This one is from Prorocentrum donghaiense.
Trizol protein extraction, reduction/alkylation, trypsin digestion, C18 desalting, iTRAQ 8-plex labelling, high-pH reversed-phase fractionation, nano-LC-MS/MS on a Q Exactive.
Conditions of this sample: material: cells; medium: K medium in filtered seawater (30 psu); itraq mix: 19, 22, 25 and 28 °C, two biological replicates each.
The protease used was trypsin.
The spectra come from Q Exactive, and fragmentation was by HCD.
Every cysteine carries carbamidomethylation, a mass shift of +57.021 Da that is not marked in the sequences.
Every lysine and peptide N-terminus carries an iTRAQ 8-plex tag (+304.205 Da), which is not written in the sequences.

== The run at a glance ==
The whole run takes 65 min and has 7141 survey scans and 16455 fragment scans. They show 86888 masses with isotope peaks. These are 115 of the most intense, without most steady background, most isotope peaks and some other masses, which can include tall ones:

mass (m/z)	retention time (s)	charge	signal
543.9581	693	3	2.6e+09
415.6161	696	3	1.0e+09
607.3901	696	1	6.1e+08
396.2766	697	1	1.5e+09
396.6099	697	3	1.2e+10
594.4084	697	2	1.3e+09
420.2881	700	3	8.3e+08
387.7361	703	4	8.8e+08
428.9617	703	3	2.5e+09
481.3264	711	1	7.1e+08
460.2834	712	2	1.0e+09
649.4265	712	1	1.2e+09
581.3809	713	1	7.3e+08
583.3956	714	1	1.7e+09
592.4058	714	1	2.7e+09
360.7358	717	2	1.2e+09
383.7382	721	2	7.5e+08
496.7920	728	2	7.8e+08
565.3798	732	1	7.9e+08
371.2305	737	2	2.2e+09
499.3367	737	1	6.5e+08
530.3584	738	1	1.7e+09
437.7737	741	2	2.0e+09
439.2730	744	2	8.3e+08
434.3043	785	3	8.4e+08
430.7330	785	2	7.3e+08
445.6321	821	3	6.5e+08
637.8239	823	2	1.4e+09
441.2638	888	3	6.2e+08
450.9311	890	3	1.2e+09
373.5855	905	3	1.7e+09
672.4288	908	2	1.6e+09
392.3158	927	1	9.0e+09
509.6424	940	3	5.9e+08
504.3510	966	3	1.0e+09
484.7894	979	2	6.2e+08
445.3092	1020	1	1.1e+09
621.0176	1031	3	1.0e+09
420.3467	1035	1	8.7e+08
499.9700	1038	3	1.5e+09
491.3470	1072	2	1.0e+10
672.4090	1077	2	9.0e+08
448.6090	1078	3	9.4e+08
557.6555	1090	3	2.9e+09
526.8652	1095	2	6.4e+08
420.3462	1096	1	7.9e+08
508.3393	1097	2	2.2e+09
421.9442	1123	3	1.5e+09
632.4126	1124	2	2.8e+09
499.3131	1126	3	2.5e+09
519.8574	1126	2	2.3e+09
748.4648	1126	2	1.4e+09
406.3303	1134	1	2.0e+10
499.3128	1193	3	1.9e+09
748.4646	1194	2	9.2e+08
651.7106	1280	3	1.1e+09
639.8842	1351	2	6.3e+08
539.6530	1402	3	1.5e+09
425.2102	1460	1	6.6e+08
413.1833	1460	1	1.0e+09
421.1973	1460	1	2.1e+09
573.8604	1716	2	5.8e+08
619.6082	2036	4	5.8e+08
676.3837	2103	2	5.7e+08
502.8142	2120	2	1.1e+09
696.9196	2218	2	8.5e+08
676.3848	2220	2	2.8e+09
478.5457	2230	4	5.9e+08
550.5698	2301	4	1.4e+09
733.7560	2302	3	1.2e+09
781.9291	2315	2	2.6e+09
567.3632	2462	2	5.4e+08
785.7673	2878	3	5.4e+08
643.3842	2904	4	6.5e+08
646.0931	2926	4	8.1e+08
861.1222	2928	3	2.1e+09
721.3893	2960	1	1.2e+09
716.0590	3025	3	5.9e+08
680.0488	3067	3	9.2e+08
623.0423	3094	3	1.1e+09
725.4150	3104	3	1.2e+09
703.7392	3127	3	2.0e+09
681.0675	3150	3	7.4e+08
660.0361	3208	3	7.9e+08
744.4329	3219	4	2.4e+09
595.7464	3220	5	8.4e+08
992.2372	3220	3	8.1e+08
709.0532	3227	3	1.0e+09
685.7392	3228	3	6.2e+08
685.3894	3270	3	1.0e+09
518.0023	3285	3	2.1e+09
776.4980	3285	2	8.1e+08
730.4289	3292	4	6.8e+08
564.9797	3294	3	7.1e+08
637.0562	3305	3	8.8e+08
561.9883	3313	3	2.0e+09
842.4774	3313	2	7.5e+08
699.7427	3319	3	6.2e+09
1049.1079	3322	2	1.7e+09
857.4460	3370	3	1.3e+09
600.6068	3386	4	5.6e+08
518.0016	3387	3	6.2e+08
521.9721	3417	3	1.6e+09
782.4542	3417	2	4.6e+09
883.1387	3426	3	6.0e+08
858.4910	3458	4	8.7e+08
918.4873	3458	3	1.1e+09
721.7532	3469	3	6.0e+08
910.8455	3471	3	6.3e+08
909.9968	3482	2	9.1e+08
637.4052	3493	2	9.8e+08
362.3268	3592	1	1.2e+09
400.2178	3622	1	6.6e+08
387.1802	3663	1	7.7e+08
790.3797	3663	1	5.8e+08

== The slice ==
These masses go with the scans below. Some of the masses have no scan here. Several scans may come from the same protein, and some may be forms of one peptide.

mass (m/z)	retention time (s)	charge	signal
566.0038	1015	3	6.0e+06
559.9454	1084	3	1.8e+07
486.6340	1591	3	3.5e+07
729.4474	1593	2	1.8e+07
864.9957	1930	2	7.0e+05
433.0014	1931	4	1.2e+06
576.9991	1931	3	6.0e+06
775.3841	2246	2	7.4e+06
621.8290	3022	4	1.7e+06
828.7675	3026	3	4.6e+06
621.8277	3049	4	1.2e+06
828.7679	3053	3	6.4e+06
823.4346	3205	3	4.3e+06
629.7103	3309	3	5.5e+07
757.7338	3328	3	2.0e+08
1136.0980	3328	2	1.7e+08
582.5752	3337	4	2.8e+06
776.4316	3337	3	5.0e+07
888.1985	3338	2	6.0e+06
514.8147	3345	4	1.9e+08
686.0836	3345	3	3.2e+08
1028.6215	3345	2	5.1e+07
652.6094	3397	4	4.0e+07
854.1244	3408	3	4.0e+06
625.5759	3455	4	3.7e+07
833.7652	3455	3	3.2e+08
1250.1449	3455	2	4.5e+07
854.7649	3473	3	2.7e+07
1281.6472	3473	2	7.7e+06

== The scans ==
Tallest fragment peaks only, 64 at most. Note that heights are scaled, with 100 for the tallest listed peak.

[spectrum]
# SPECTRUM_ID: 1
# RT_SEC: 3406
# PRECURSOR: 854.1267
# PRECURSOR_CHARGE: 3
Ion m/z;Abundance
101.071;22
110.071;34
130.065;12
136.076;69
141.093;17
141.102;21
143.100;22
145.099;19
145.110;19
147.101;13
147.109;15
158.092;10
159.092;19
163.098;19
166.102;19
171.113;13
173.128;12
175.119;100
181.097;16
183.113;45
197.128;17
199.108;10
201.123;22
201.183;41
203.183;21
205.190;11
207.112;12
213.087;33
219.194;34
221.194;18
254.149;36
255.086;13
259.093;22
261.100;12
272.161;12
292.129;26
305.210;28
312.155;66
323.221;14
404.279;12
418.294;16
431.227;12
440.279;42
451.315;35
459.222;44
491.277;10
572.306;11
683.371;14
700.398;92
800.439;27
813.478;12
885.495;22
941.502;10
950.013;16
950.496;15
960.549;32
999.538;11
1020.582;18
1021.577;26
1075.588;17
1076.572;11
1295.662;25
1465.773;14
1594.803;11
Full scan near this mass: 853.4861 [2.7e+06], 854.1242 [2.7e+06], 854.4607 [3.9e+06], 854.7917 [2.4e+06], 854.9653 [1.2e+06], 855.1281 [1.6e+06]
Interpretation: LSAYQVEGIGYDFIPTVLDR
Chance of being right: 90%
Source protein: Tryptophan synthase beta chain-like PALP domain-containing protein (PCOR1329_LOCUS29382, A0ABN9SG27, Prorocentrum cordatum)
Peak identities:
imm. Q: 101.071
imm. Y: 136.076
y1-17: 158.092
y1: 175.119
cleaved tag: 305.210
b1: 418.294
y6-17: 683.371
y6: 700.398
y7: 813.478
y8: 960.549
y9: 1075.588
y11: 1295.662
y13: 1465.773
y14: 1594.803

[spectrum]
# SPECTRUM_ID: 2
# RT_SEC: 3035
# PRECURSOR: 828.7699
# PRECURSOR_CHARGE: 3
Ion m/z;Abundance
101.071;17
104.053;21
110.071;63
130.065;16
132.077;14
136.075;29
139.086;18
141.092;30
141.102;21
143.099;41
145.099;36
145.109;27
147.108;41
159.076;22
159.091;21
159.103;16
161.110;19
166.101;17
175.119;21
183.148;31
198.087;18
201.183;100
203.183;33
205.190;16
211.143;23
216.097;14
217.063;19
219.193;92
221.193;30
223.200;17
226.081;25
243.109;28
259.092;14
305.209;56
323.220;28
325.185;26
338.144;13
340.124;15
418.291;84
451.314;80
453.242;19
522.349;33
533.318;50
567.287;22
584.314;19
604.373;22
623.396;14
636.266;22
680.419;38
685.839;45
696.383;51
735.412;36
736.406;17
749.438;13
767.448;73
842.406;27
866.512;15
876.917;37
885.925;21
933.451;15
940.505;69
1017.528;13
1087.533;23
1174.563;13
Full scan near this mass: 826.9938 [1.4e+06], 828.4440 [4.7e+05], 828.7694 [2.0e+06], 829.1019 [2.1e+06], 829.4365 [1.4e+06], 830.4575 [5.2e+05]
Interpretation: LDYMIM(ox)SAGTGGTVSGTAK
Chance of being right: 98%
Source protein: Tryptophan synthase beta chain-like PALP domain-containing protein (PCOR1329_LOCUS29382, A0ABN9SG27, Prorocentrum cordatum)
Peak identities:
imm. M: 104.053
imm. Y: 136.075
int SAG-18: 198.087
int SAG: 216.097
cleaved tag: 305.209
b1: 418.291
y1: 451.314
y2: 522.349
b2: 533.318
y3: 623.396
y4: 680.419
b3: 696.383
y5-18: 749.438
y5: 767.448
y6: 866.512
b5: 940.505
b6: 1087.533
b7: 1174.563

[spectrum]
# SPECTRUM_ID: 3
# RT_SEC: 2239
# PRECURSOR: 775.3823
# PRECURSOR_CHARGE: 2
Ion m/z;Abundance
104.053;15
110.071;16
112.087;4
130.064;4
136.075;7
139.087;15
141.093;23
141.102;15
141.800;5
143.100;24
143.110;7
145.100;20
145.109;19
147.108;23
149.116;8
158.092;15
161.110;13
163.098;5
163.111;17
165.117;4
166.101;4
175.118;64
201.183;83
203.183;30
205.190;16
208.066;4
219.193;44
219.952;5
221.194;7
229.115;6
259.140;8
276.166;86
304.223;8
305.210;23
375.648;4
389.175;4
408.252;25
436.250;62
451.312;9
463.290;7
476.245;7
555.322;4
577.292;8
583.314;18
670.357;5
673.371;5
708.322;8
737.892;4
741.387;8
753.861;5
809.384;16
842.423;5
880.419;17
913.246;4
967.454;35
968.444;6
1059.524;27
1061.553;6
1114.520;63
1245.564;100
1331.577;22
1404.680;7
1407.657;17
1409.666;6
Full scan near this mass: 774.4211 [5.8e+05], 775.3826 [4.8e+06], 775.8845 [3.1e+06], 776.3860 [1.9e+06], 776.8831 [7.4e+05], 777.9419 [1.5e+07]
Interpretation: MFSATMTAETR
Chance of being right: 99%
Source protein: RNA helicase (PCOR1329_LOCUS55452, A0ABN9V7N2, Prorocentrum cordatum)
Peak identities:
imm. M: 104.053
imm. R-17: 112.087
y1-17: 158.092
y1: 175.118
y2-17: 259.140
y2: 276.166
cleaved tag: 305.210
a1: 408.252
b1: 436.250
y4: 476.245
a2: 555.322
y5: 577.292
b2: 583.314
b3: 670.357
y6: 708.322
b4: 741.387
y7: 809.384
b5: 842.423
y8: 880.419
y9: 967.454
y10: 1114.520

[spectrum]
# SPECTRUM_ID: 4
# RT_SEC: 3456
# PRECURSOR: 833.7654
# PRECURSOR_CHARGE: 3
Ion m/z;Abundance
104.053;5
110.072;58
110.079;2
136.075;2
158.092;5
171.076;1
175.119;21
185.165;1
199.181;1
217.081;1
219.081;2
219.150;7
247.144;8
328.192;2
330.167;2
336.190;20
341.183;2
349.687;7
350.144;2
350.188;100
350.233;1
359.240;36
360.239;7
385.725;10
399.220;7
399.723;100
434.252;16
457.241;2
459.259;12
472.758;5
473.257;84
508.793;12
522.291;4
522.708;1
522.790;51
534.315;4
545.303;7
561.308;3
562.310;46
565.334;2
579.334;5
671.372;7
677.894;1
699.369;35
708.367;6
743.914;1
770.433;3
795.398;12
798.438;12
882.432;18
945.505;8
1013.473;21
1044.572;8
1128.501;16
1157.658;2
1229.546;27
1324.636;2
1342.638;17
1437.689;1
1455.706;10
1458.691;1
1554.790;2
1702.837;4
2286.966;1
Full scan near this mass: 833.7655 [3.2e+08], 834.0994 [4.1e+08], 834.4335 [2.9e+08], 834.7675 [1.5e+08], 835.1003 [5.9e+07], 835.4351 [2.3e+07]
Interpretation: EQHVFVILTDMSSYADALR
Chance of being right: 99%
Source protein: Vacuolar proton pump subunit B (PCOR1329_LOCUS85538, A0ABN9YG72, Prorocentrum cordatum)
Peak identities:
imm. M: 104.053
imm. H: 110.072
imm. Y: 136.075
y1-17: 158.092
y1: 175.119
int TD: 217.081
int MS: 219.081
int VF-28: 219.150
int VF: 247.144
int LTD: 330.167
b3-18(2+): 341.183
b3(2+): 350.188
y3: 359.240
b4(2+): 399.723
b1: 434.252
y4-17: 457.241
b5(2+): 473.257
b6(2+): 522.790
a2: 534.315
y5: 545.303
b2: 562.310
b7(2+): 579.334
a3: 671.372
b9-17(2+): 677.894
b3: 699.369
y6: 708.367
b10(2+): 743.914
y7: 795.398
b4: 798.438
y8: 882.432
b5: 945.505
y9: 1013.473
b6: 1044.572
y10: 1128.501
b7: 1157.658
y11: 1229.546
y12: 1342.638
y13-18: 1437.689
y13: 1455.706
y14: 1554.790

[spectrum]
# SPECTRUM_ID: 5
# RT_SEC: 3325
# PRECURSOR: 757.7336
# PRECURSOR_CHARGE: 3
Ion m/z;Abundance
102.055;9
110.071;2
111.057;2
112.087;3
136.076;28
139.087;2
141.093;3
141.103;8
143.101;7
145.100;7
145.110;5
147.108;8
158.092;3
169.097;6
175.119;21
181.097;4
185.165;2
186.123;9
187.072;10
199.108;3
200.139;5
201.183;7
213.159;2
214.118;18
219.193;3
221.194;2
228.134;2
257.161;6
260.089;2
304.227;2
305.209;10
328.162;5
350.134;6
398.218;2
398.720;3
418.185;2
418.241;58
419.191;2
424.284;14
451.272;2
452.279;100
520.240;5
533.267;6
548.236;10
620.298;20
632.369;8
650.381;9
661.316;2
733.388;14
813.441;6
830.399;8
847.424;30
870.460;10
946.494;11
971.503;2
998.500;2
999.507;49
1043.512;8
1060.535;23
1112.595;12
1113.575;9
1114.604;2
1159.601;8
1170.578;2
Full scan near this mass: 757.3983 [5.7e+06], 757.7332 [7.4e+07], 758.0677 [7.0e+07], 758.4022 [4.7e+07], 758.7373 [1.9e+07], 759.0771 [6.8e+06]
Interpretation: FPTYGEIVNVNLSDGSVR
Chance of being right: 99%
Source protein: Vacuolar proton pump subunit B (PCOR1329_LOCUS85538, A0ABN9YG72, Prorocentrum cordatum)
Peak identities:
imm. E: 102.055
imm. R-17: 112.087
imm. Y: 136.076
y1-17: 158.092
y1: 175.119
int PT-18: 181.097
int IV-28: 185.165
int VN-28: 186.123
int GE: 187.072
int PT: 199.108
int NL-28: 200.139
int IV: 213.159
int VN: 214.118
int NL: 228.134
y2-17: 257.161
int SDG: 260.089
cleaved tag: 305.209
int NVN: 328.162
int YGE: 350.134
y4: 418.241
int PTYG: 419.191
a1: 424.284
b1: 452.279
y5: 533.267
int PTYGE: 548.236
y6: 620.298
b3-18: 632.369
b3: 650.381
int PTYGEI: 661.316
y7: 733.388
b4: 813.441
y8-17: 830.399
y8: 847.424
b5: 870.460
y9: 946.494
b6: 999.507
y10-17: 1043.512
y10: 1060.535
b7: 1112.595
y11: 1159.601

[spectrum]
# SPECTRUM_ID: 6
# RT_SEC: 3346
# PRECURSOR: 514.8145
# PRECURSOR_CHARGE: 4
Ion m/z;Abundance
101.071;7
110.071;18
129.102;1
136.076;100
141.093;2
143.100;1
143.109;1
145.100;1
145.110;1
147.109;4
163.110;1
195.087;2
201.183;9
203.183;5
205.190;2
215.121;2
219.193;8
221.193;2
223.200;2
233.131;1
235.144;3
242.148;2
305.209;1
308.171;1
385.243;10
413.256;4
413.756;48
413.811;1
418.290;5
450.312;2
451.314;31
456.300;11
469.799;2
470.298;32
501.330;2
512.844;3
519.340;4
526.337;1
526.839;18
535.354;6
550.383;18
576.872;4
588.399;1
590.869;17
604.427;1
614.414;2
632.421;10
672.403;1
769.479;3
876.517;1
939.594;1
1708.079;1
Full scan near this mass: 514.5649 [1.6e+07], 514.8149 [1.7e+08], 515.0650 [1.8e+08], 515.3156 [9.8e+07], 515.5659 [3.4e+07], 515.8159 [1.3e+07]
Interpretation: LTLHGLLQYYVK
Chance of being right: 99%
Source protein: RNA helicase (PCOR1329_LOCUS55452, A0ABN9V7N2, Prorocentrum cordatum)
Peak identities:
imm. Q: 101.071
imm. H: 110.071
imm. Y: 136.076
int HG: 195.087
int LQ: 242.148
cleaved tag: 305.209
int LHG: 308.171
b4(2+): 385.243
b5(2+): 413.756
b1: 418.290
y1: 451.314
b6(2+): 470.298
b2-18: 501.330
b2: 519.340
b7(2+): 526.839
y2: 550.383
b8(2+): 590.869
a3: 604.427
b3-18: 614.414
b3: 632.421
b9(2+): 672.403
b4: 769.479
y4: 876.517
b6: 939.594

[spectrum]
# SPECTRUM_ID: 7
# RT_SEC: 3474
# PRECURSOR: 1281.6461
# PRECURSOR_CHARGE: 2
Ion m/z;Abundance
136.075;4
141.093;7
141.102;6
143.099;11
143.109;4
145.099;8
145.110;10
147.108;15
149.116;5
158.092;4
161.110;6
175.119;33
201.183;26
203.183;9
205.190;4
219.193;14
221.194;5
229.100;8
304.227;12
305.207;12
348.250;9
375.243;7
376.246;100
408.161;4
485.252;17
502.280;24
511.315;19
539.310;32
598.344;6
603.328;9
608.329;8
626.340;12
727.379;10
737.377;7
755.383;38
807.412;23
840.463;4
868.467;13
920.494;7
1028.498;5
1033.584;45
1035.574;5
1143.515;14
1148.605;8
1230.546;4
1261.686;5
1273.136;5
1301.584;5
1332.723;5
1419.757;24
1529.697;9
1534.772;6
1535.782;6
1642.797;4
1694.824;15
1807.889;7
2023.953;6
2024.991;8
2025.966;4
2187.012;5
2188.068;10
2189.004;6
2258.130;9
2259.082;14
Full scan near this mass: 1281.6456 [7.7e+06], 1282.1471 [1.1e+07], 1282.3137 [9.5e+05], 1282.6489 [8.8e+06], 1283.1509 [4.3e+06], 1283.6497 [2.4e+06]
Interpretation: AYSEICDSALDLIGFTPMVR
Chance of being right: 99%
Source protein: Tryptophan synthase beta chain-like PALP domain-containing protein (PCOR1329_LOCUS29382, A0ABN9SG27, Prorocentrum cordatum)
Peak identities:
imm. Y: 136.075
y1-17: 158.092
y1: 175.119
int PM: 229.100
a1: 348.250
b1: 376.246
y4-17: 485.252
y4: 502.280
a2: 511.315
b2: 539.310
a3: 598.344
y5: 603.328
b3-18: 608.329
b3: 626.340
b4-18: 737.377
b4: 755.383
y7: 807.412
b5: 868.467
y8: 920.494
b6: 1028.498
y9: 1033.584
b7: 1143.515
y10: 1148.605
b8: 1230.546
y11: 1261.686
parent-17(2+): 1273.136
b9: 1301.584
y12: 1332.723
y13: 1419.757
b11: 1529.697
y14: 1534.772
y14 iso1: 1535.782
b12: 1642.797
y15: 1694.824
y16: 1807.889
y18: 2023.953
y19: 2187.012

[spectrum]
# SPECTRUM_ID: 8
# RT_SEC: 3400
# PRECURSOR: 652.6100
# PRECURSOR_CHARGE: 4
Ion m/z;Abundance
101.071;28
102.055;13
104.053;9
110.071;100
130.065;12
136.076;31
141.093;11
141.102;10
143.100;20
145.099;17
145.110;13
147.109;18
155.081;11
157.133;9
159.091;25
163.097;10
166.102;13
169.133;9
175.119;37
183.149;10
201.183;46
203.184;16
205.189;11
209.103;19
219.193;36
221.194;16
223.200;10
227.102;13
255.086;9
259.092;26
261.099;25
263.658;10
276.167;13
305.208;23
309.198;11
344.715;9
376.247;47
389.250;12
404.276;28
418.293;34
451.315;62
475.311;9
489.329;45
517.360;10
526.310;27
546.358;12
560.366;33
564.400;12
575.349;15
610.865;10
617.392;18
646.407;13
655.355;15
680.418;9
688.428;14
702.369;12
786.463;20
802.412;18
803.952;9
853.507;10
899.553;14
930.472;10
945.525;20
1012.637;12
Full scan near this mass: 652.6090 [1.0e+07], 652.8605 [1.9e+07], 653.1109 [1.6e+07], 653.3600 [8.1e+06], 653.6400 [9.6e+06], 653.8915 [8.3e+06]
Interpretation: AIAPELIHALTDGAQFEHITR
Chance of being right: 99%
Source protein: TOG domain-containing protein (PCOR1329_LOCUS24802, A0ABN9RYT6, Prorocentrum cordatum)
Peak identities:
imm. Q: 101.071
imm. E: 102.055
imm. H: 110.071
y1: 175.119
y4(2+): 263.658
y2: 276.167
b1: 376.247
y3: 389.250
b2: 489.329
y4: 526.310
b3: 560.366
b8(2+): 575.349
b9(2+): 610.865
y5: 655.355
b5: 786.463
y6: 802.412
b13(2+): 803.952
b6: 899.553
y7: 930.472
b7: 1012.637

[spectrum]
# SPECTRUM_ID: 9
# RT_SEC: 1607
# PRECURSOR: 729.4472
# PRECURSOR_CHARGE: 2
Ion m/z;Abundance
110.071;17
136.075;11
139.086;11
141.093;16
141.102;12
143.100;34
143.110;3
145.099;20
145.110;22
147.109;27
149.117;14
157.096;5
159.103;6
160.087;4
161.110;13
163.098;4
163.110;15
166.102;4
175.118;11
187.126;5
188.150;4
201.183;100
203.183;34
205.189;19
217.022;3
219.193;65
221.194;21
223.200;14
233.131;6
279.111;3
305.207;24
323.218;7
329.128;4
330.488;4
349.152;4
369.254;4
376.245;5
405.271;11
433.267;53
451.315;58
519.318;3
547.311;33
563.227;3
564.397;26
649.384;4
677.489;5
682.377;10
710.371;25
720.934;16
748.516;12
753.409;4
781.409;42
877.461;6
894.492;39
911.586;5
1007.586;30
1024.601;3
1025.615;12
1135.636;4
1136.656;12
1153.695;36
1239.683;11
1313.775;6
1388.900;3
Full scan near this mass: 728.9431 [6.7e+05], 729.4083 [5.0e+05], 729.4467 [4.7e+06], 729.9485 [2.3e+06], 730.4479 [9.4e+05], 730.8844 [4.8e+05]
Interpretation: QNYALLK
Chance of being right: 99%
Source protein: Uncharacterized protein (PCOR1329_LOCUS49205, A0ABN9UJZ4, Prorocentrum cordatum)
Peak identities:
imm. Y: 136.075
a1: 405.271
b1: 433.267
y1: 451.315
a2: 519.318
b2: 547.311
y2: 564.397
y3: 677.489
a3: 682.377
b3: 710.371
parent-17(2+): 720.934
y4: 748.516
a4: 753.409
b4: 781.409
b5-17: 877.461
b5: 894.492
y5: 911.586
b6: 1007.586
y6: 1025.615

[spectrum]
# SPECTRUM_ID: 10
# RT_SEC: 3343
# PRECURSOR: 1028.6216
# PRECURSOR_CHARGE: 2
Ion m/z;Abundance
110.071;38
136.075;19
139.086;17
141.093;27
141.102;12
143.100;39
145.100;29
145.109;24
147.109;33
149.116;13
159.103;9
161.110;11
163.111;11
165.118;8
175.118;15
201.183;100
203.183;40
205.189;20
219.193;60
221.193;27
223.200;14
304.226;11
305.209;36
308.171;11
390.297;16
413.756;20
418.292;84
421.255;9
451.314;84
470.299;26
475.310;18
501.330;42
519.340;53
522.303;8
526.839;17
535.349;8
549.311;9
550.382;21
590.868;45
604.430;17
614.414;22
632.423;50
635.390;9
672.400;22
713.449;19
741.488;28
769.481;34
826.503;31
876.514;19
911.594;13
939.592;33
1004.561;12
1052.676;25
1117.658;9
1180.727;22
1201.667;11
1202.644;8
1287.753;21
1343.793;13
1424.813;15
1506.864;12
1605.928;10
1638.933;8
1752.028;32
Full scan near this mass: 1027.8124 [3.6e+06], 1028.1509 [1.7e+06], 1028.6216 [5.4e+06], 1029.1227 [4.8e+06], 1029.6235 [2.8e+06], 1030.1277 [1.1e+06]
Same neutral mass as scan 6, in a different charge state and at about the same time. The peaks in common include that scan's b6, b6(2+), b7(2+), b8(2+), b9(2+), y1, y2 and y4.
Interpretation: LTLHGLLQYYVK
Chance of being right: 99%
Source protein: RNA helicase (PCOR1329_LOCUS55452, A0ABN9V7N2, Prorocentrum cordatum)
Peak identities:
imm. H: 110.071
imm. Y: 136.075
cleaved tag: 305.209
int LHG: 308.171
a1: 390.297
b1: 418.292
int LHGL: 421.255
y1: 451.314
b6(2+): 470.299
b2-18: 501.330
b2: 519.340
b7(2+): 526.839
y2: 550.382
b8(2+): 590.868
a3: 604.430
b3-18: 614.414
b3: 632.423
b9(2+): 672.400
y3: 713.449
a4: 741.488
b4: 769.481
b5: 826.503
y4: 876.514
a6: 911.594
b6: 939.592
y5: 1004.561
b7: 1052.676
y6: 1117.658
b8: 1180.727
y8: 1287.753
b9: 1343.793
y9: 1424.813
b10: 1506.864
b11: 1605.928
y11: 1638.933

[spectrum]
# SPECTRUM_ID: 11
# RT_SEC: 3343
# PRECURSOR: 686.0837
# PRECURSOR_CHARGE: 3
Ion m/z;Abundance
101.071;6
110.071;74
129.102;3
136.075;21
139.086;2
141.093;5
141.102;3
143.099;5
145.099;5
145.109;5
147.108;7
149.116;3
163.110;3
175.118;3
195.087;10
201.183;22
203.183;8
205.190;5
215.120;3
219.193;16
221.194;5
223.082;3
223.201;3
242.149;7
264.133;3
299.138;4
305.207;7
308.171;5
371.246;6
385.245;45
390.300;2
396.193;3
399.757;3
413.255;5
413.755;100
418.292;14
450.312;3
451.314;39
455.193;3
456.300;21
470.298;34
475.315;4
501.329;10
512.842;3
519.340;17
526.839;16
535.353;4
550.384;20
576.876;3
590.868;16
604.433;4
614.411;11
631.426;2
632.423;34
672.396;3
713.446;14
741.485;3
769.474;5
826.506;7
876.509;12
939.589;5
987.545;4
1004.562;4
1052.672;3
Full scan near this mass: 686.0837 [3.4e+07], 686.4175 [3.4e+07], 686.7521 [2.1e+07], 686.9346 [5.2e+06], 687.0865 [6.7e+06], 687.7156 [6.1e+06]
The same neutral mass as scan 6, at another charge and at about the same time. The peaks in common include scan 6's b6, b6(2+), b7(2+), b8(2+), b9(2+), y1, y2 and y4.
Interpretation: LTLHGLLQYYVK
Chance of being right: 99%
Source protein: RNA helicase (PCOR1329_LOCUS55452, A0ABN9V7N2, Prorocentrum cordatum)
Peak identities:
imm. Q: 101.071
imm. H: 110.071
imm. Y: 136.075
int HG: 195.087
int LQ: 242.149
int LHG: 308.171
b4(2+): 385.245
a1: 390.300
b5(2+): 413.755
b1: 418.292
y1: 451.314
int QYY: 455.193
b6(2+): 470.298
b2-18: 501.329
b2: 519.340
b7(2+): 526.839
y2: 550.384
b8(2+): 590.868
a3: 604.433
b3-18: 614.411
b3: 632.423
b9(2+): 672.396
y3: 713.446
a4: 741.485
b4: 769.474
b5: 826.506
y4: 876.509
b6: 939.589
y5-17: 987.545
y5: 1004.562
b7: 1052.672

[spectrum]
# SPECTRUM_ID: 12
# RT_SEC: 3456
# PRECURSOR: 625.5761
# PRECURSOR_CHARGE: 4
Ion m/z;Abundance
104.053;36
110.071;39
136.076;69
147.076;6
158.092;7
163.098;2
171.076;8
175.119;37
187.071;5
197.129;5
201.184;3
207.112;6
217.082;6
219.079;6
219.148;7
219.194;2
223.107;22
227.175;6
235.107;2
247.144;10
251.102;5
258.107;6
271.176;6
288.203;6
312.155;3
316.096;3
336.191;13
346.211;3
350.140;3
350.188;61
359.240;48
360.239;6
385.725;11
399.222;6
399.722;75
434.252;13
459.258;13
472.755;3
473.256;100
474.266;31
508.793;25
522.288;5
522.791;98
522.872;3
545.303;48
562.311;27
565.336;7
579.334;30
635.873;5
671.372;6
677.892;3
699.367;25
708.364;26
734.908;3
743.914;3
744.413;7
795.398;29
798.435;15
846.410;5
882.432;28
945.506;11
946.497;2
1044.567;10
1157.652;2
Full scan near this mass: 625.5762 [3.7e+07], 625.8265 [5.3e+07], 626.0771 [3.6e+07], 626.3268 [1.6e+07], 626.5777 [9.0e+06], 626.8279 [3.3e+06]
The same neutral mass as scan 4, at another charge and at about the same time. Shared peaks include that scan's b7(2+), b10(2+), y1, y3, y5, y6, y7 and y8.
Interpretation: EQHVFVILTDMSSYADALR
Chance of being right: 99%
Source protein: Vacuolar proton pump subunit B (PCOR1329_LOCUS85538, A0ABN9YG72, Prorocentrum cordatum)
Peak identities:
imm. M: 104.053
imm. H: 110.071
imm. Y: 136.076
y1-17: 158.092
y1: 175.119
int AD: 187.071
int YA-28: 207.112
int TD: 217.082
int MS: 219.079
int VF-28: 219.148
int SY-28: 223.107
int IL: 227.175
int YA: 235.107
int VF: 247.144
int SY: 251.102
int ADA: 258.107
y2-17: 271.176
y2: 288.203
int VFV: 346.211
b3(2+): 350.188
y3: 359.240
b4(2+): 399.722
b1: 434.252
b5(2+): 473.256
y4: 474.266
b6(2+): 522.791
y5: 545.303
b2: 562.311
b7(2+): 579.334
b8(2+): 635.873
a3: 671.372
b9-17(2+): 677.892
b3: 699.367
y6: 708.364
b10-18(2+): 734.908
b10(2+): 743.914
y7: 795.398
b4: 798.435
y8: 882.432
b5: 945.506
b6: 1044.567
b7: 1157.652

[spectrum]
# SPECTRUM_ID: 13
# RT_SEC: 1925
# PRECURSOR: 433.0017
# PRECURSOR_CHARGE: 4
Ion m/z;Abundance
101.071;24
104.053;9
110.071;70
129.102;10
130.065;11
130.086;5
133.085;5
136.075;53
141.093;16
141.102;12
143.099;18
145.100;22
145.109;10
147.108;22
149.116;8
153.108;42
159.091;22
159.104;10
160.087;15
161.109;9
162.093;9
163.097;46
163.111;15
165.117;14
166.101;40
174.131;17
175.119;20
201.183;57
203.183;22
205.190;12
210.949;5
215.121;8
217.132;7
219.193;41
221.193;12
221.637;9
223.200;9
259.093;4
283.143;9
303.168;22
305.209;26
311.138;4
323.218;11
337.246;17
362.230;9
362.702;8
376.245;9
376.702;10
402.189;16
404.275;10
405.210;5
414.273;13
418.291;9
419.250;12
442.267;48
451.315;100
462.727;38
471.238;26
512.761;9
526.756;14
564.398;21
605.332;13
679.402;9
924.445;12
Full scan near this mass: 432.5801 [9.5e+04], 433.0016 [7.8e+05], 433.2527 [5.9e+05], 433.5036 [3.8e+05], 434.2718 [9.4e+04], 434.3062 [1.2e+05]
Interpretation: HYFGDQLIK
Chance of being right: 99%
Source protein: GMP phosphodiesterase delta subunit domain-containing protein (PCOR1329_LOCUS56796, A0ABN9VCH6, Prorocentrum cordatum)
Peak identities:
imm. Q: 101.071
imm. H: 110.071
imm. Y: 136.075
b1(2+): 221.637
b2(2+): 303.168
cleaved tag: 305.209
b3(2+): 376.702
b4(2+): 405.210
a1: 414.273
b1: 442.267
y1: 451.315
b5(2+): 462.727
b6(2+): 526.756
y2: 564.398
b2: 605.332
b5: 924.445

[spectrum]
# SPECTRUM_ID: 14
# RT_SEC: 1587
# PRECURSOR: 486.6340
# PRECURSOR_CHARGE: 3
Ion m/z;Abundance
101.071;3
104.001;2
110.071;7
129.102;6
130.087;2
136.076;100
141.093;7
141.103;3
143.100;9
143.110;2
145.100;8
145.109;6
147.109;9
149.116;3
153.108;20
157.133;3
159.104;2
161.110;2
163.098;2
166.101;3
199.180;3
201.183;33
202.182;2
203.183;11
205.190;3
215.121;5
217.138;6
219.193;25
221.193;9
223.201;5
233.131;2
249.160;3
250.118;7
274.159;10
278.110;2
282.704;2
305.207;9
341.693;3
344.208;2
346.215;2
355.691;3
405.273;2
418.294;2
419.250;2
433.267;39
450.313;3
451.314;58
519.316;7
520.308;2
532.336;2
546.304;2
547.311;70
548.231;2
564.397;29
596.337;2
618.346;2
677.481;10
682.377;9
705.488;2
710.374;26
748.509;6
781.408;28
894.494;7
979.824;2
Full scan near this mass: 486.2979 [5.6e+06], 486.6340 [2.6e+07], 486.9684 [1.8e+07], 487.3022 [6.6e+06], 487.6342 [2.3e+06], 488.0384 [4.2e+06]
Same neutral mass as scan 9, in a different charge state and at about the same time. Shared peaks include that scan's b2, b3, b4, b5, y1, y2, y3 and y4.
Interpretation: QNYALLK
Chance of being right: 99%
Source protein: Uncharacterized protein (PCOR1329_LOCUS49205, A0ABN9UJZ4, Prorocentrum cordatum)
Peak identities:
imm. Q: 101.071
imm. Y: 136.076
int NY-28: 250.118
int NY: 278.110
y2(2+): 282.704
a1: 405.273
b1: 433.267
y1: 451.314
a2: 519.316
b2: 547.311
y2: 564.397
y3: 677.481
a3: 682.377
b3: 710.374
y4: 748.509
b4: 781.408
b5: 894.494

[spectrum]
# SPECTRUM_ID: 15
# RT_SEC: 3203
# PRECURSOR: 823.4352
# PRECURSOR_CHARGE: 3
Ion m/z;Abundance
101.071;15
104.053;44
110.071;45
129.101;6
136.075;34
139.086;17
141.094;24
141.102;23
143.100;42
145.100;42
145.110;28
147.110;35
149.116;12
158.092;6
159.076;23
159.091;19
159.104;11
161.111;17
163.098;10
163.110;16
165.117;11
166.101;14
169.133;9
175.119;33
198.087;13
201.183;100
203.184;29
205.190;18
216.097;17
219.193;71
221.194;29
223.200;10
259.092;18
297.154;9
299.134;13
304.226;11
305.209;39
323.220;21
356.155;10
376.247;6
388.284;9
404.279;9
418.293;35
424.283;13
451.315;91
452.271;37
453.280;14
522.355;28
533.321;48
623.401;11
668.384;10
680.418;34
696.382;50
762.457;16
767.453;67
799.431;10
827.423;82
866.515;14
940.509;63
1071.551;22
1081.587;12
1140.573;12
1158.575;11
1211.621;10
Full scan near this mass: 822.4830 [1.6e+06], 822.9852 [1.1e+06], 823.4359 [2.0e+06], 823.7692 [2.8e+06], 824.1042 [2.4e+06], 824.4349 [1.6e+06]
Against scan 2, this peptide measures about 16.00 Da lighter. The peaks in common include that scan's b3, b5, y1, y2, y3, y4, y5 and y6. Shifted by that mass: scan 2's b6 to 1071.551, b7 to 1158.575.
Interpretation: LDYMIMSAGTGGTVSGTAK
Chance of being right: 99%
Source protein: Tryptophan synthase beta chain-like PALP domain-containing protein (PCOR1329_LOCUS29382, A0ABN9SG27, Prorocentrum cordatum)
Peak identities:
imm. M: 104.053
imm. Y: 136.075
int SA: 159.076
int SAG-18: 198.087
int SAG: 216.097
cleaved tag: 305.209
b1: 418.293
y1: 451.315
y2: 522.355
b2: 533.321
y3: 623.401
a3: 668.384
y4: 680.418
b3: 696.382
y5: 767.453
a4: 799.431
b4: 827.423
y6: 866.515
b5: 940.509
b6: 1071.551
b7-18: 1140.573
b7: 1158.575
b8-18: 1211.621

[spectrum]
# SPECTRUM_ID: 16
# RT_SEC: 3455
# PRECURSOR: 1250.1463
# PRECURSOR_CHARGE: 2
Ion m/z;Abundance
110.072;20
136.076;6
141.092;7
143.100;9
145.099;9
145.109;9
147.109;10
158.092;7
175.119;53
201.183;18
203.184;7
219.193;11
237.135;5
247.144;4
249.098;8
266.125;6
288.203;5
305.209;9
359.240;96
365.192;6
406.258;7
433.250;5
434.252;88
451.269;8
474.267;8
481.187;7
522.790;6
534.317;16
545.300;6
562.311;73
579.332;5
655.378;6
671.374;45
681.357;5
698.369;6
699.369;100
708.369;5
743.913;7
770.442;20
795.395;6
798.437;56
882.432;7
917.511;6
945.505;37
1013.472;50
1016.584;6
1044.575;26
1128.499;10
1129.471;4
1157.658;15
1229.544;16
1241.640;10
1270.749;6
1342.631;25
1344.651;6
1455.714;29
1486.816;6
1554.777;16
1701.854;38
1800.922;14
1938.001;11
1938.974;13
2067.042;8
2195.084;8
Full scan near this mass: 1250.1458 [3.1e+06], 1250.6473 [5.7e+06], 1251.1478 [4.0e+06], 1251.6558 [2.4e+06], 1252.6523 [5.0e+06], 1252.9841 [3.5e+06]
Same neutral mass as scan 12, in a different charge state and at about the same time. Shared peaks include that scan's y1, y2, y3, y4, y5, y6, y7 and y8.
Interpretation: EQHVFVILTDMSSYADALR
Chance of being right: 99%
Source protein: Vacuolar proton pump subunit B (PCOR1329_LOCUS85538, A0ABN9YG72, Prorocentrum cordatum)
Peak identities:
imm. H: 110.072
imm. Y: 136.076
y1-17: 158.092
y1: 175.119
int HV: 237.135
int VF: 247.144
int QH: 266.125
y2: 288.203
y3: 359.240
int QHV: 365.192
a1: 406.258
b1: 434.252
y4: 474.267
a2: 534.317
y5: 545.300
b2: 562.311
a3: 671.374
b3-18: 681.357
b3: 699.369
y6: 708.369
b10(2+): 743.913
a4: 770.442
y7: 795.395
b4: 798.437
y8: 882.432
a5: 917.511
b5: 945.505
y9: 1013.472
a6: 1016.584
b6: 1044.575
y10: 1128.499
b7: 1157.658
y11: 1229.544
parent-17(2+): 1241.640
b8: 1270.749
y12: 1342.631
y13: 1455.714
b10: 1486.816
y14: 1554.777
y15: 1701.854
y16: 1800.922
y17: 1938.001
b17-17: 2195.084

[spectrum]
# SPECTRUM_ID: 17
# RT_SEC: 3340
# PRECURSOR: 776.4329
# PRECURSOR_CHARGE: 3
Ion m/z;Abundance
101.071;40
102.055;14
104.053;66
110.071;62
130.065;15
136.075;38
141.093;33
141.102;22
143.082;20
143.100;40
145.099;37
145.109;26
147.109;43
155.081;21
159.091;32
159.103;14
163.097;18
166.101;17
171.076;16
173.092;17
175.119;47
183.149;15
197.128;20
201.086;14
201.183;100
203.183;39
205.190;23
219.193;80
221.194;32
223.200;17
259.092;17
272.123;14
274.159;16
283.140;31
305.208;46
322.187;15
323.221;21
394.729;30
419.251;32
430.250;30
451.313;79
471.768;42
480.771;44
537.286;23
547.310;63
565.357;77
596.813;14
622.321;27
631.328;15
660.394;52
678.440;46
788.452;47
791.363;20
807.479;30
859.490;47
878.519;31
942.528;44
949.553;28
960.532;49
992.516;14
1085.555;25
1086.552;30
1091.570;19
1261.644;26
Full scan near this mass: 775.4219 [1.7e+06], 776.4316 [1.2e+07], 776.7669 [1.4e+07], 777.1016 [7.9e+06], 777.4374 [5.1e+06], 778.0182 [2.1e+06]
Interpretation: NQLQATMTSVAAELNK
Chance of being right: 99%
Source protein: Uncharacterized protein (PCOR1329_LOCUS72656, A0ABN9X593, Prorocentrum cordatum)
Peak identities:
imm. Q: 101.071
imm. E: 102.055
imm. M: 104.053
int AAE: 272.123
cleaved tag: 305.208
b1: 419.251
y1: 451.313
b2: 547.310
y2: 565.357
b3: 660.394
y3: 678.440
b4: 788.452
y4: 807.479
b5: 859.490
y5: 878.519
b6-18: 942.528
y6: 949.553
b6: 960.532
b7: 1091.570
b9-18: 1261.644

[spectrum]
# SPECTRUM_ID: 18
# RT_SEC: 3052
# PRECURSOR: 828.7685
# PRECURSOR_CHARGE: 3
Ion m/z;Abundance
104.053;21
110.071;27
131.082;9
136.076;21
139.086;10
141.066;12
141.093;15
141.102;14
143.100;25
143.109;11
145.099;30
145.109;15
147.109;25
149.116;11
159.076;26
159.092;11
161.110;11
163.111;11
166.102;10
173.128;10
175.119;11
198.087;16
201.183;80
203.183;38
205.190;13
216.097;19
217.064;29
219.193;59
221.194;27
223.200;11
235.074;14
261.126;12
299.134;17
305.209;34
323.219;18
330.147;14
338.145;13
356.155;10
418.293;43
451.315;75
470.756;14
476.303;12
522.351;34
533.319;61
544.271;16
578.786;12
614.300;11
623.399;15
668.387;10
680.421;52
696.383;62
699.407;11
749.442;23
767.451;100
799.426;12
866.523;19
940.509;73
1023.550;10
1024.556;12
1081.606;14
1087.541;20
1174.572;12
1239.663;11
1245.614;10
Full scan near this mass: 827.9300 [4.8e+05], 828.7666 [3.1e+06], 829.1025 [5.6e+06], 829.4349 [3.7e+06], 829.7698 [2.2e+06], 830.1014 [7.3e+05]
Same precursor as scan 2 and at about the same time. Recurring here: that scan's b6, b7, y1, y2, y3, y4, y5 and y6.
Interpretation: LDYMIM(ox)SAGTGGTVSGTAK
Chance of being right: 99%
Source protein: Tryptophan synthase beta chain-like PALP domain-containing protein (PCOR1329_LOCUS29382, A0ABN9SG27, Prorocentrum cordatum)
Peak identities:
imm. M: 104.053
int SA-28: 131.082
imm. Y: 136.076
int SA-18: 141.066
int SA: 159.076
int SAG-18: 198.087
int SAG: 216.097
int M(ox)S-18: 217.064
int M(ox)S: 235.074
int IM(ox): 261.126
cleaved tag: 305.209
b1: 418.293
y1: 451.315
y2: 522.351
b2: 533.319
y3: 623.399
a3: 668.387
y4: 680.421
b3: 696.383
y5-18: 749.442
y5: 767.451
y6: 866.523
b5: 940.509
y9: 1081.606
b6: 1087.541
b7: 1174.572
b8: 1245.614

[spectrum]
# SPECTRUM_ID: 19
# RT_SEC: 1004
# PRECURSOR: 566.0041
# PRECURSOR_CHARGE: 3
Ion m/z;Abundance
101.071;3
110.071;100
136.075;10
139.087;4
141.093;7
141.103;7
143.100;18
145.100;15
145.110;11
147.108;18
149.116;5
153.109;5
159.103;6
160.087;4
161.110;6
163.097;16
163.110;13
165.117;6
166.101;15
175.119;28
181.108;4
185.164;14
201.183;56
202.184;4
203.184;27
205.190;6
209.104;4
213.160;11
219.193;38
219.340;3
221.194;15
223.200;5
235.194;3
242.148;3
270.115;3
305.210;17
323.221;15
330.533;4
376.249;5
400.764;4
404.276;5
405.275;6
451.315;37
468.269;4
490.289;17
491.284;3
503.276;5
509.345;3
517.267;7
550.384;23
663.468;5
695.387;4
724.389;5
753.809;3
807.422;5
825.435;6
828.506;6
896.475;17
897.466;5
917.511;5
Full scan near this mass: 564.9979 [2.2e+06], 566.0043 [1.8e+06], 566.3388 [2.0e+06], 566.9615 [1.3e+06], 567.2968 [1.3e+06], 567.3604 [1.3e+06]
Interpretation: GQYATAHLVK
Chance of being right: 95%
Source protein: non-specific serine/threonine protein kinase (PCOR1329_LOCUS78774, A0ABN9XTG5, Prorocentrum cordatum)
Peak identities:
imm. Q: 101.071
imm. H: 110.071
imm. Y: 136.075
cleaved tag: 305.210
y4(2+): 400.764
y1: 451.315
b2: 490.289
b7(2+): 517.267
y2: 550.384
y3: 663.468
b4: 724.389
b5-18: 807.422
b5: 825.435
b6: 896.475

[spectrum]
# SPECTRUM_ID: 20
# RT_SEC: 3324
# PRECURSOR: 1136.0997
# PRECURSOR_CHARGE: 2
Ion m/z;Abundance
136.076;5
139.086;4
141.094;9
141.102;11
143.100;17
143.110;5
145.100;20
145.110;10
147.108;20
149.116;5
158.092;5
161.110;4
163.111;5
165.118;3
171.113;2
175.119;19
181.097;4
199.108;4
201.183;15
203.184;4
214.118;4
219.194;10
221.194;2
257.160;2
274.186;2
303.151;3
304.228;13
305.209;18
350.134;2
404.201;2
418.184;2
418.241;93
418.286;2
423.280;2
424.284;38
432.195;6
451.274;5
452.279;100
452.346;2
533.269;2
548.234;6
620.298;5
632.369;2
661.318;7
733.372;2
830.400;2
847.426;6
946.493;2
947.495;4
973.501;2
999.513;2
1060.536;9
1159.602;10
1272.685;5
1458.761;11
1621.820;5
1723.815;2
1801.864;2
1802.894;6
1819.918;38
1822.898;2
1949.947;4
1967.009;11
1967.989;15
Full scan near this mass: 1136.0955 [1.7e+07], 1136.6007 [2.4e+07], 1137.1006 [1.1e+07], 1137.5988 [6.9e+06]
The same neutral mass as scan 5, at another charge and at about the same time. Shared peaks include that scan's y4, y5, y6, y7, y8, y9, y10 and y11.
Interpretation: FPTYGEIVNVNLSDGSVR
Chance of being right: 99%
Source protein: Vacuolar proton pump subunit B (PCOR1329_LOCUS85538, A0ABN9YG72, Prorocentrum cordatum)
Peak identities:
imm. Y: 136.076
y1-17: 158.092
int PT-28: 171.113
y1: 175.119
int PT-18: 181.097
int PT: 199.108
int VN: 214.118
y2-17: 257.160
y2: 274.186
int YGE: 350.134
y4: 418.241
a1: 424.284
b1: 452.279
y5: 533.269
int PTYGE: 548.234
y6: 620.298
b3-18: 632.369
int PTYGEI: 661.318
y7: 733.372
y8-17: 830.400
y8: 847.426
y9: 946.493
b6: 999.513
y10: 1060.536
y11: 1159.602
y12: 1272.685
y14: 1458.761
y15: 1621.820
y17-17: 1802.894
y17: 1819.918

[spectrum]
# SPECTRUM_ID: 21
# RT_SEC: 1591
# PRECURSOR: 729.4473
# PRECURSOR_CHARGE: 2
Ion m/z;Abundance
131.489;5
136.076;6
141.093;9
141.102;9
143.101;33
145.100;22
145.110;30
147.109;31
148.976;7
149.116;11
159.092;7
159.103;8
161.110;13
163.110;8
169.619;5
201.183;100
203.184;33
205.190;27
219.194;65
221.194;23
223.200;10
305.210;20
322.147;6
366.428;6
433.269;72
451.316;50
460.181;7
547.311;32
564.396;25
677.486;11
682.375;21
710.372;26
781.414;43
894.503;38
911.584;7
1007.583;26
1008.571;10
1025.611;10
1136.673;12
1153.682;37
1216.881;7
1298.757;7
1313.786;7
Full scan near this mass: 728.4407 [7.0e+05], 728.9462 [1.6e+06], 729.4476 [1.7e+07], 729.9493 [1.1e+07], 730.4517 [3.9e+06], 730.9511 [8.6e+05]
The same neutral mass as scan 14, in a different charge state and at about the same time. Shared peaks include scan 14's b1, b2, b3, b4, b5, y1, y2 and y3.
Interpretation: QNYALLK
Chance of being right: 99%
Source protein: Uncharacterized protein (PCOR1329_LOCUS49205, A0ABN9UJZ4, Prorocentrum cordatum)
Peak identities:
imm. Y: 136.076
cleaved tag: 305.210
b1: 433.269
y1: 451.316
b2: 547.311
y2: 564.396
y3: 677.486
a3: 682.375
b3: 710.372
b4: 781.414
b5: 894.503
y5: 911.584
b6: 1007.583
y6: 1025.611

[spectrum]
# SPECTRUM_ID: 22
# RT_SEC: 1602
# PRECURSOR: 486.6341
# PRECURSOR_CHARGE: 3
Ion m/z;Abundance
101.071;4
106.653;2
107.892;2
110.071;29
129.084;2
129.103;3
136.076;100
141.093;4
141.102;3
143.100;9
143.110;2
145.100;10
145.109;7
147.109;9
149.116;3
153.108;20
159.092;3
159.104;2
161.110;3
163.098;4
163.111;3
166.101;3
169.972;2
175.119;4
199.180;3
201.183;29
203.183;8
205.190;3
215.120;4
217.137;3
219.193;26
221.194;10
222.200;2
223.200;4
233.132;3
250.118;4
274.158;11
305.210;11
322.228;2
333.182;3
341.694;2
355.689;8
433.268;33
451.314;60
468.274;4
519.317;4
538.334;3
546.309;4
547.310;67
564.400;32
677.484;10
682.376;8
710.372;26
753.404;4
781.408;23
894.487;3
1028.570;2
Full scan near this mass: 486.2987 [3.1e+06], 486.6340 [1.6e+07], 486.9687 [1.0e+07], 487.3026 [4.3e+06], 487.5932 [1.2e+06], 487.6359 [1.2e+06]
Same precursor as scan 14 and at about the same time. The peaks in common include that scan's b1, b2, b3, b4, b5, y1, y2 and y3.
Interpretation: QNYALLK
Chance of being right: 99%
Source protein: Uncharacterized protein (PCOR1329_LOCUS49205, A0ABN9UJZ4, Prorocentrum cordatum)
Peak identities:
imm. Q: 101.071
imm. Y: 136.076
cleaved tag: 305.210
b1: 433.268
y1: 451.314
a2: 519.317
b2: 547.310
y2: 564.400
y3: 677.484
a3: 682.376
b3: 710.372
b4: 781.408
b5: 894.487

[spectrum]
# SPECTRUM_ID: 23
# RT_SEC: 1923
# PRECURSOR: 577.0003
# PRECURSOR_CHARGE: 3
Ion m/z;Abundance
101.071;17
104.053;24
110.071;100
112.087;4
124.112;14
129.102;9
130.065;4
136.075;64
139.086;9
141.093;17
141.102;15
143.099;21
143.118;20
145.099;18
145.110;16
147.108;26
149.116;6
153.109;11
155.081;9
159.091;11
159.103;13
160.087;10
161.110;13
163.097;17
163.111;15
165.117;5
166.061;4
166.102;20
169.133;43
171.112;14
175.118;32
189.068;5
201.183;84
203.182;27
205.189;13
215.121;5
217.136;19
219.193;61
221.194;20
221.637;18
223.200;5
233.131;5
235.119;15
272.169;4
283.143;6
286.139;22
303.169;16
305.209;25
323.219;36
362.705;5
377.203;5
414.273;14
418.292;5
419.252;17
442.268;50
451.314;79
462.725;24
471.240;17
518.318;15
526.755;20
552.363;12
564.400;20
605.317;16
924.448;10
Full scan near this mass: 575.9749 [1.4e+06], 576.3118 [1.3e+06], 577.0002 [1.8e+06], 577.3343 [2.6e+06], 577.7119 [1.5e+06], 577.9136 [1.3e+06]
The same neutral mass as scan 13, in a different charge state and at about the same time. Shared peaks include that scan's b1, b1(2+), b2(2+), b5, b5(2+), b6(2+), y1 and y2.
Interpretation: HYFGDQLIK
Chance of being right: 98%
Source protein: GMP phosphodiesterase delta subunit domain-containing protein (PCOR1329_LOCUS56796, A0ABN9VCH6, Prorocentrum cordatum)
Peak identities:
imm. Q: 101.071
imm. H: 110.071
imm. Y: 136.075
b1(2+): 221.637
b2(2+): 303.169
cleaved tag: 305.209
a1: 414.273
b1: 442.268
y1: 451.314
b5(2+): 462.725
b6(2+): 526.755
y2: 564.400
b5: 924.448

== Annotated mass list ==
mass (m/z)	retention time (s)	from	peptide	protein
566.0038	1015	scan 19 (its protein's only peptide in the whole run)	GQYATAHLVK	non-specific serine/threonine protein kinase (A0ABN9XTG5) (rests on one peptide)
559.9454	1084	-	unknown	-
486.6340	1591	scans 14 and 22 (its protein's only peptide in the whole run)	QNYALLK	Uncharacterized protein (A0ABN9UJZ4) (rests on one peptide)
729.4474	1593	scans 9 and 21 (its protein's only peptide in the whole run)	QNYALLK	Uncharacterized protein (A0ABN9UJZ4) (rests on one peptide)
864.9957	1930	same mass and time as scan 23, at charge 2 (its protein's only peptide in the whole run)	HYFGDQLIK	GMP phosphodiesterase delta subunit domain-containing protein (A0ABN9VCH6) (rests on one peptide)
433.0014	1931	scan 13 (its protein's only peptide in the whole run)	HYFGDQLIK	GMP phosphodiesterase delta subunit domain-containing protein (A0ABN9VCH6) (rests on one peptide)
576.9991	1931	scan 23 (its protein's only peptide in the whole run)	HYFGDQLIK	GMP phosphodiesterase delta subunit domain-containing protein (A0ABN9VCH6) (rests on one peptide)
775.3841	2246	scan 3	MFSATMTAETR	RNA helicase (A0ABN9V7N2)
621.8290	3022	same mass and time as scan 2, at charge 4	LDYMIM(ox)SAGTGGTVSGTAK	Tryptophan synthase beta chain-like PALP domain-containing protein (A0ABN9SG27)
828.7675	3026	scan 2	LDYMIM(ox)SAGTGGTVSGTAK	Tryptophan synthase beta chain-like PALP domain-containing protein (A0ABN9SG27)
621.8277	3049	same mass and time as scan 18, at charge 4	LDYMIM(ox)SAGTGGTVSGTAK	Tryptophan synthase beta chain-like PALP domain-containing protein (A0ABN9SG27)
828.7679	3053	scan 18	LDYMIM(ox)SAGTGGTVSGTAK	Tryptophan synthase beta chain-like PALP domain-containing protein (A0ABN9SG27)
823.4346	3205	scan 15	LDYMIMSAGTGGTVSGTAK	Tryptophan synthase beta chain-like PALP domain-containing protein (A0ABN9SG27)
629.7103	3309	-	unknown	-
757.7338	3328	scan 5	FPTYGEIVNVNLSDGSVR	Vacuolar proton pump subunit B (A0ABN9YG72)
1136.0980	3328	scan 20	FPTYGEIVNVNLSDGSVR	Vacuolar proton pump subunit B (A0ABN9YG72)
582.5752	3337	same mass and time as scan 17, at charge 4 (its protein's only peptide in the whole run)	NQLQATMTSVAAELNK	Uncharacterized protein (A0ABN9X593) (rests on one peptide)
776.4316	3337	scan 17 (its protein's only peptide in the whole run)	NQLQATMTSVAAELNK	Uncharacterized protein (A0ABN9X593) (rests on one peptide)
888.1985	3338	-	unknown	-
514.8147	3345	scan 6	LTLHGLLQYYVK	RNA helicase (A0ABN9V7N2)
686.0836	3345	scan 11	LTLHGLLQYYVK	RNA helicase (A0ABN9V7N2)
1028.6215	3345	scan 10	LTLHGLLQYYVK	RNA helicase (A0ABN9V7N2)
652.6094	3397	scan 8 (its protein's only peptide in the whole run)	AIAPELIHALTDGAQFEHITR	TOG domain-containing protein (A0ABN9RYT6) (rests on one peptide)
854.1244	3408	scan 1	LSAYQVEGIGYDFIPTVLDR	Tryptophan synthase beta chain-like PALP domain-containing protein (A0ABN9SG27)
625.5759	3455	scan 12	EQHVFVILTDMSSYADALR	Vacuolar proton pump subunit B (A0ABN9YG72)
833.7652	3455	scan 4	EQHVFVILTDMSSYADALR	Vacuolar proton pump subunit B (A0ABN9YG72)
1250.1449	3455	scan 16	EQHVFVILTDMSSYADALR	Vacuolar proton pump subunit B (A0ABN9YG72)
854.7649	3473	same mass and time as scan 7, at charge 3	AYSEICDSALDLIGFTPMVR	Tryptophan synthase beta chain-like PALP domain-containing protein (A0ABN9SG27)
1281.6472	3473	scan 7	AYSEICDSALDLIGFTPMVR	Tryptophan synthase beta chain-like PALP domain-containing protein (A0ABN9SG27)

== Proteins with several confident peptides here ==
- Scans 1, 2, 7, 15 and 18: 3 peptides of Tryptophan synthase beta chain-like PALP domain-containing protein (PCOR1329_LOCUS29382, A0ABN9SG27, Prorocentrum cordatum). These scans cover residues 78-97, 253-271 and 310-329 of its 433 residues.
- Scans 3, 6, 10 and 11: 2 peptides of RNA helicase (PCOR1329_LOCUS55452, A0ABN9V7N2, Prorocentrum cordatum). These scans cover residues 220-230 and 251-262 of its 437 residues.
- Scans 4, 5, 12, 16 and 20: 2 peptides of Vacuolar proton pump subunit B (PCOR1329_LOCUS85538, A0ABN9YG72, Prorocentrum cordatum). These scans cover residues 40-57 and 264-282 of its 493 residues.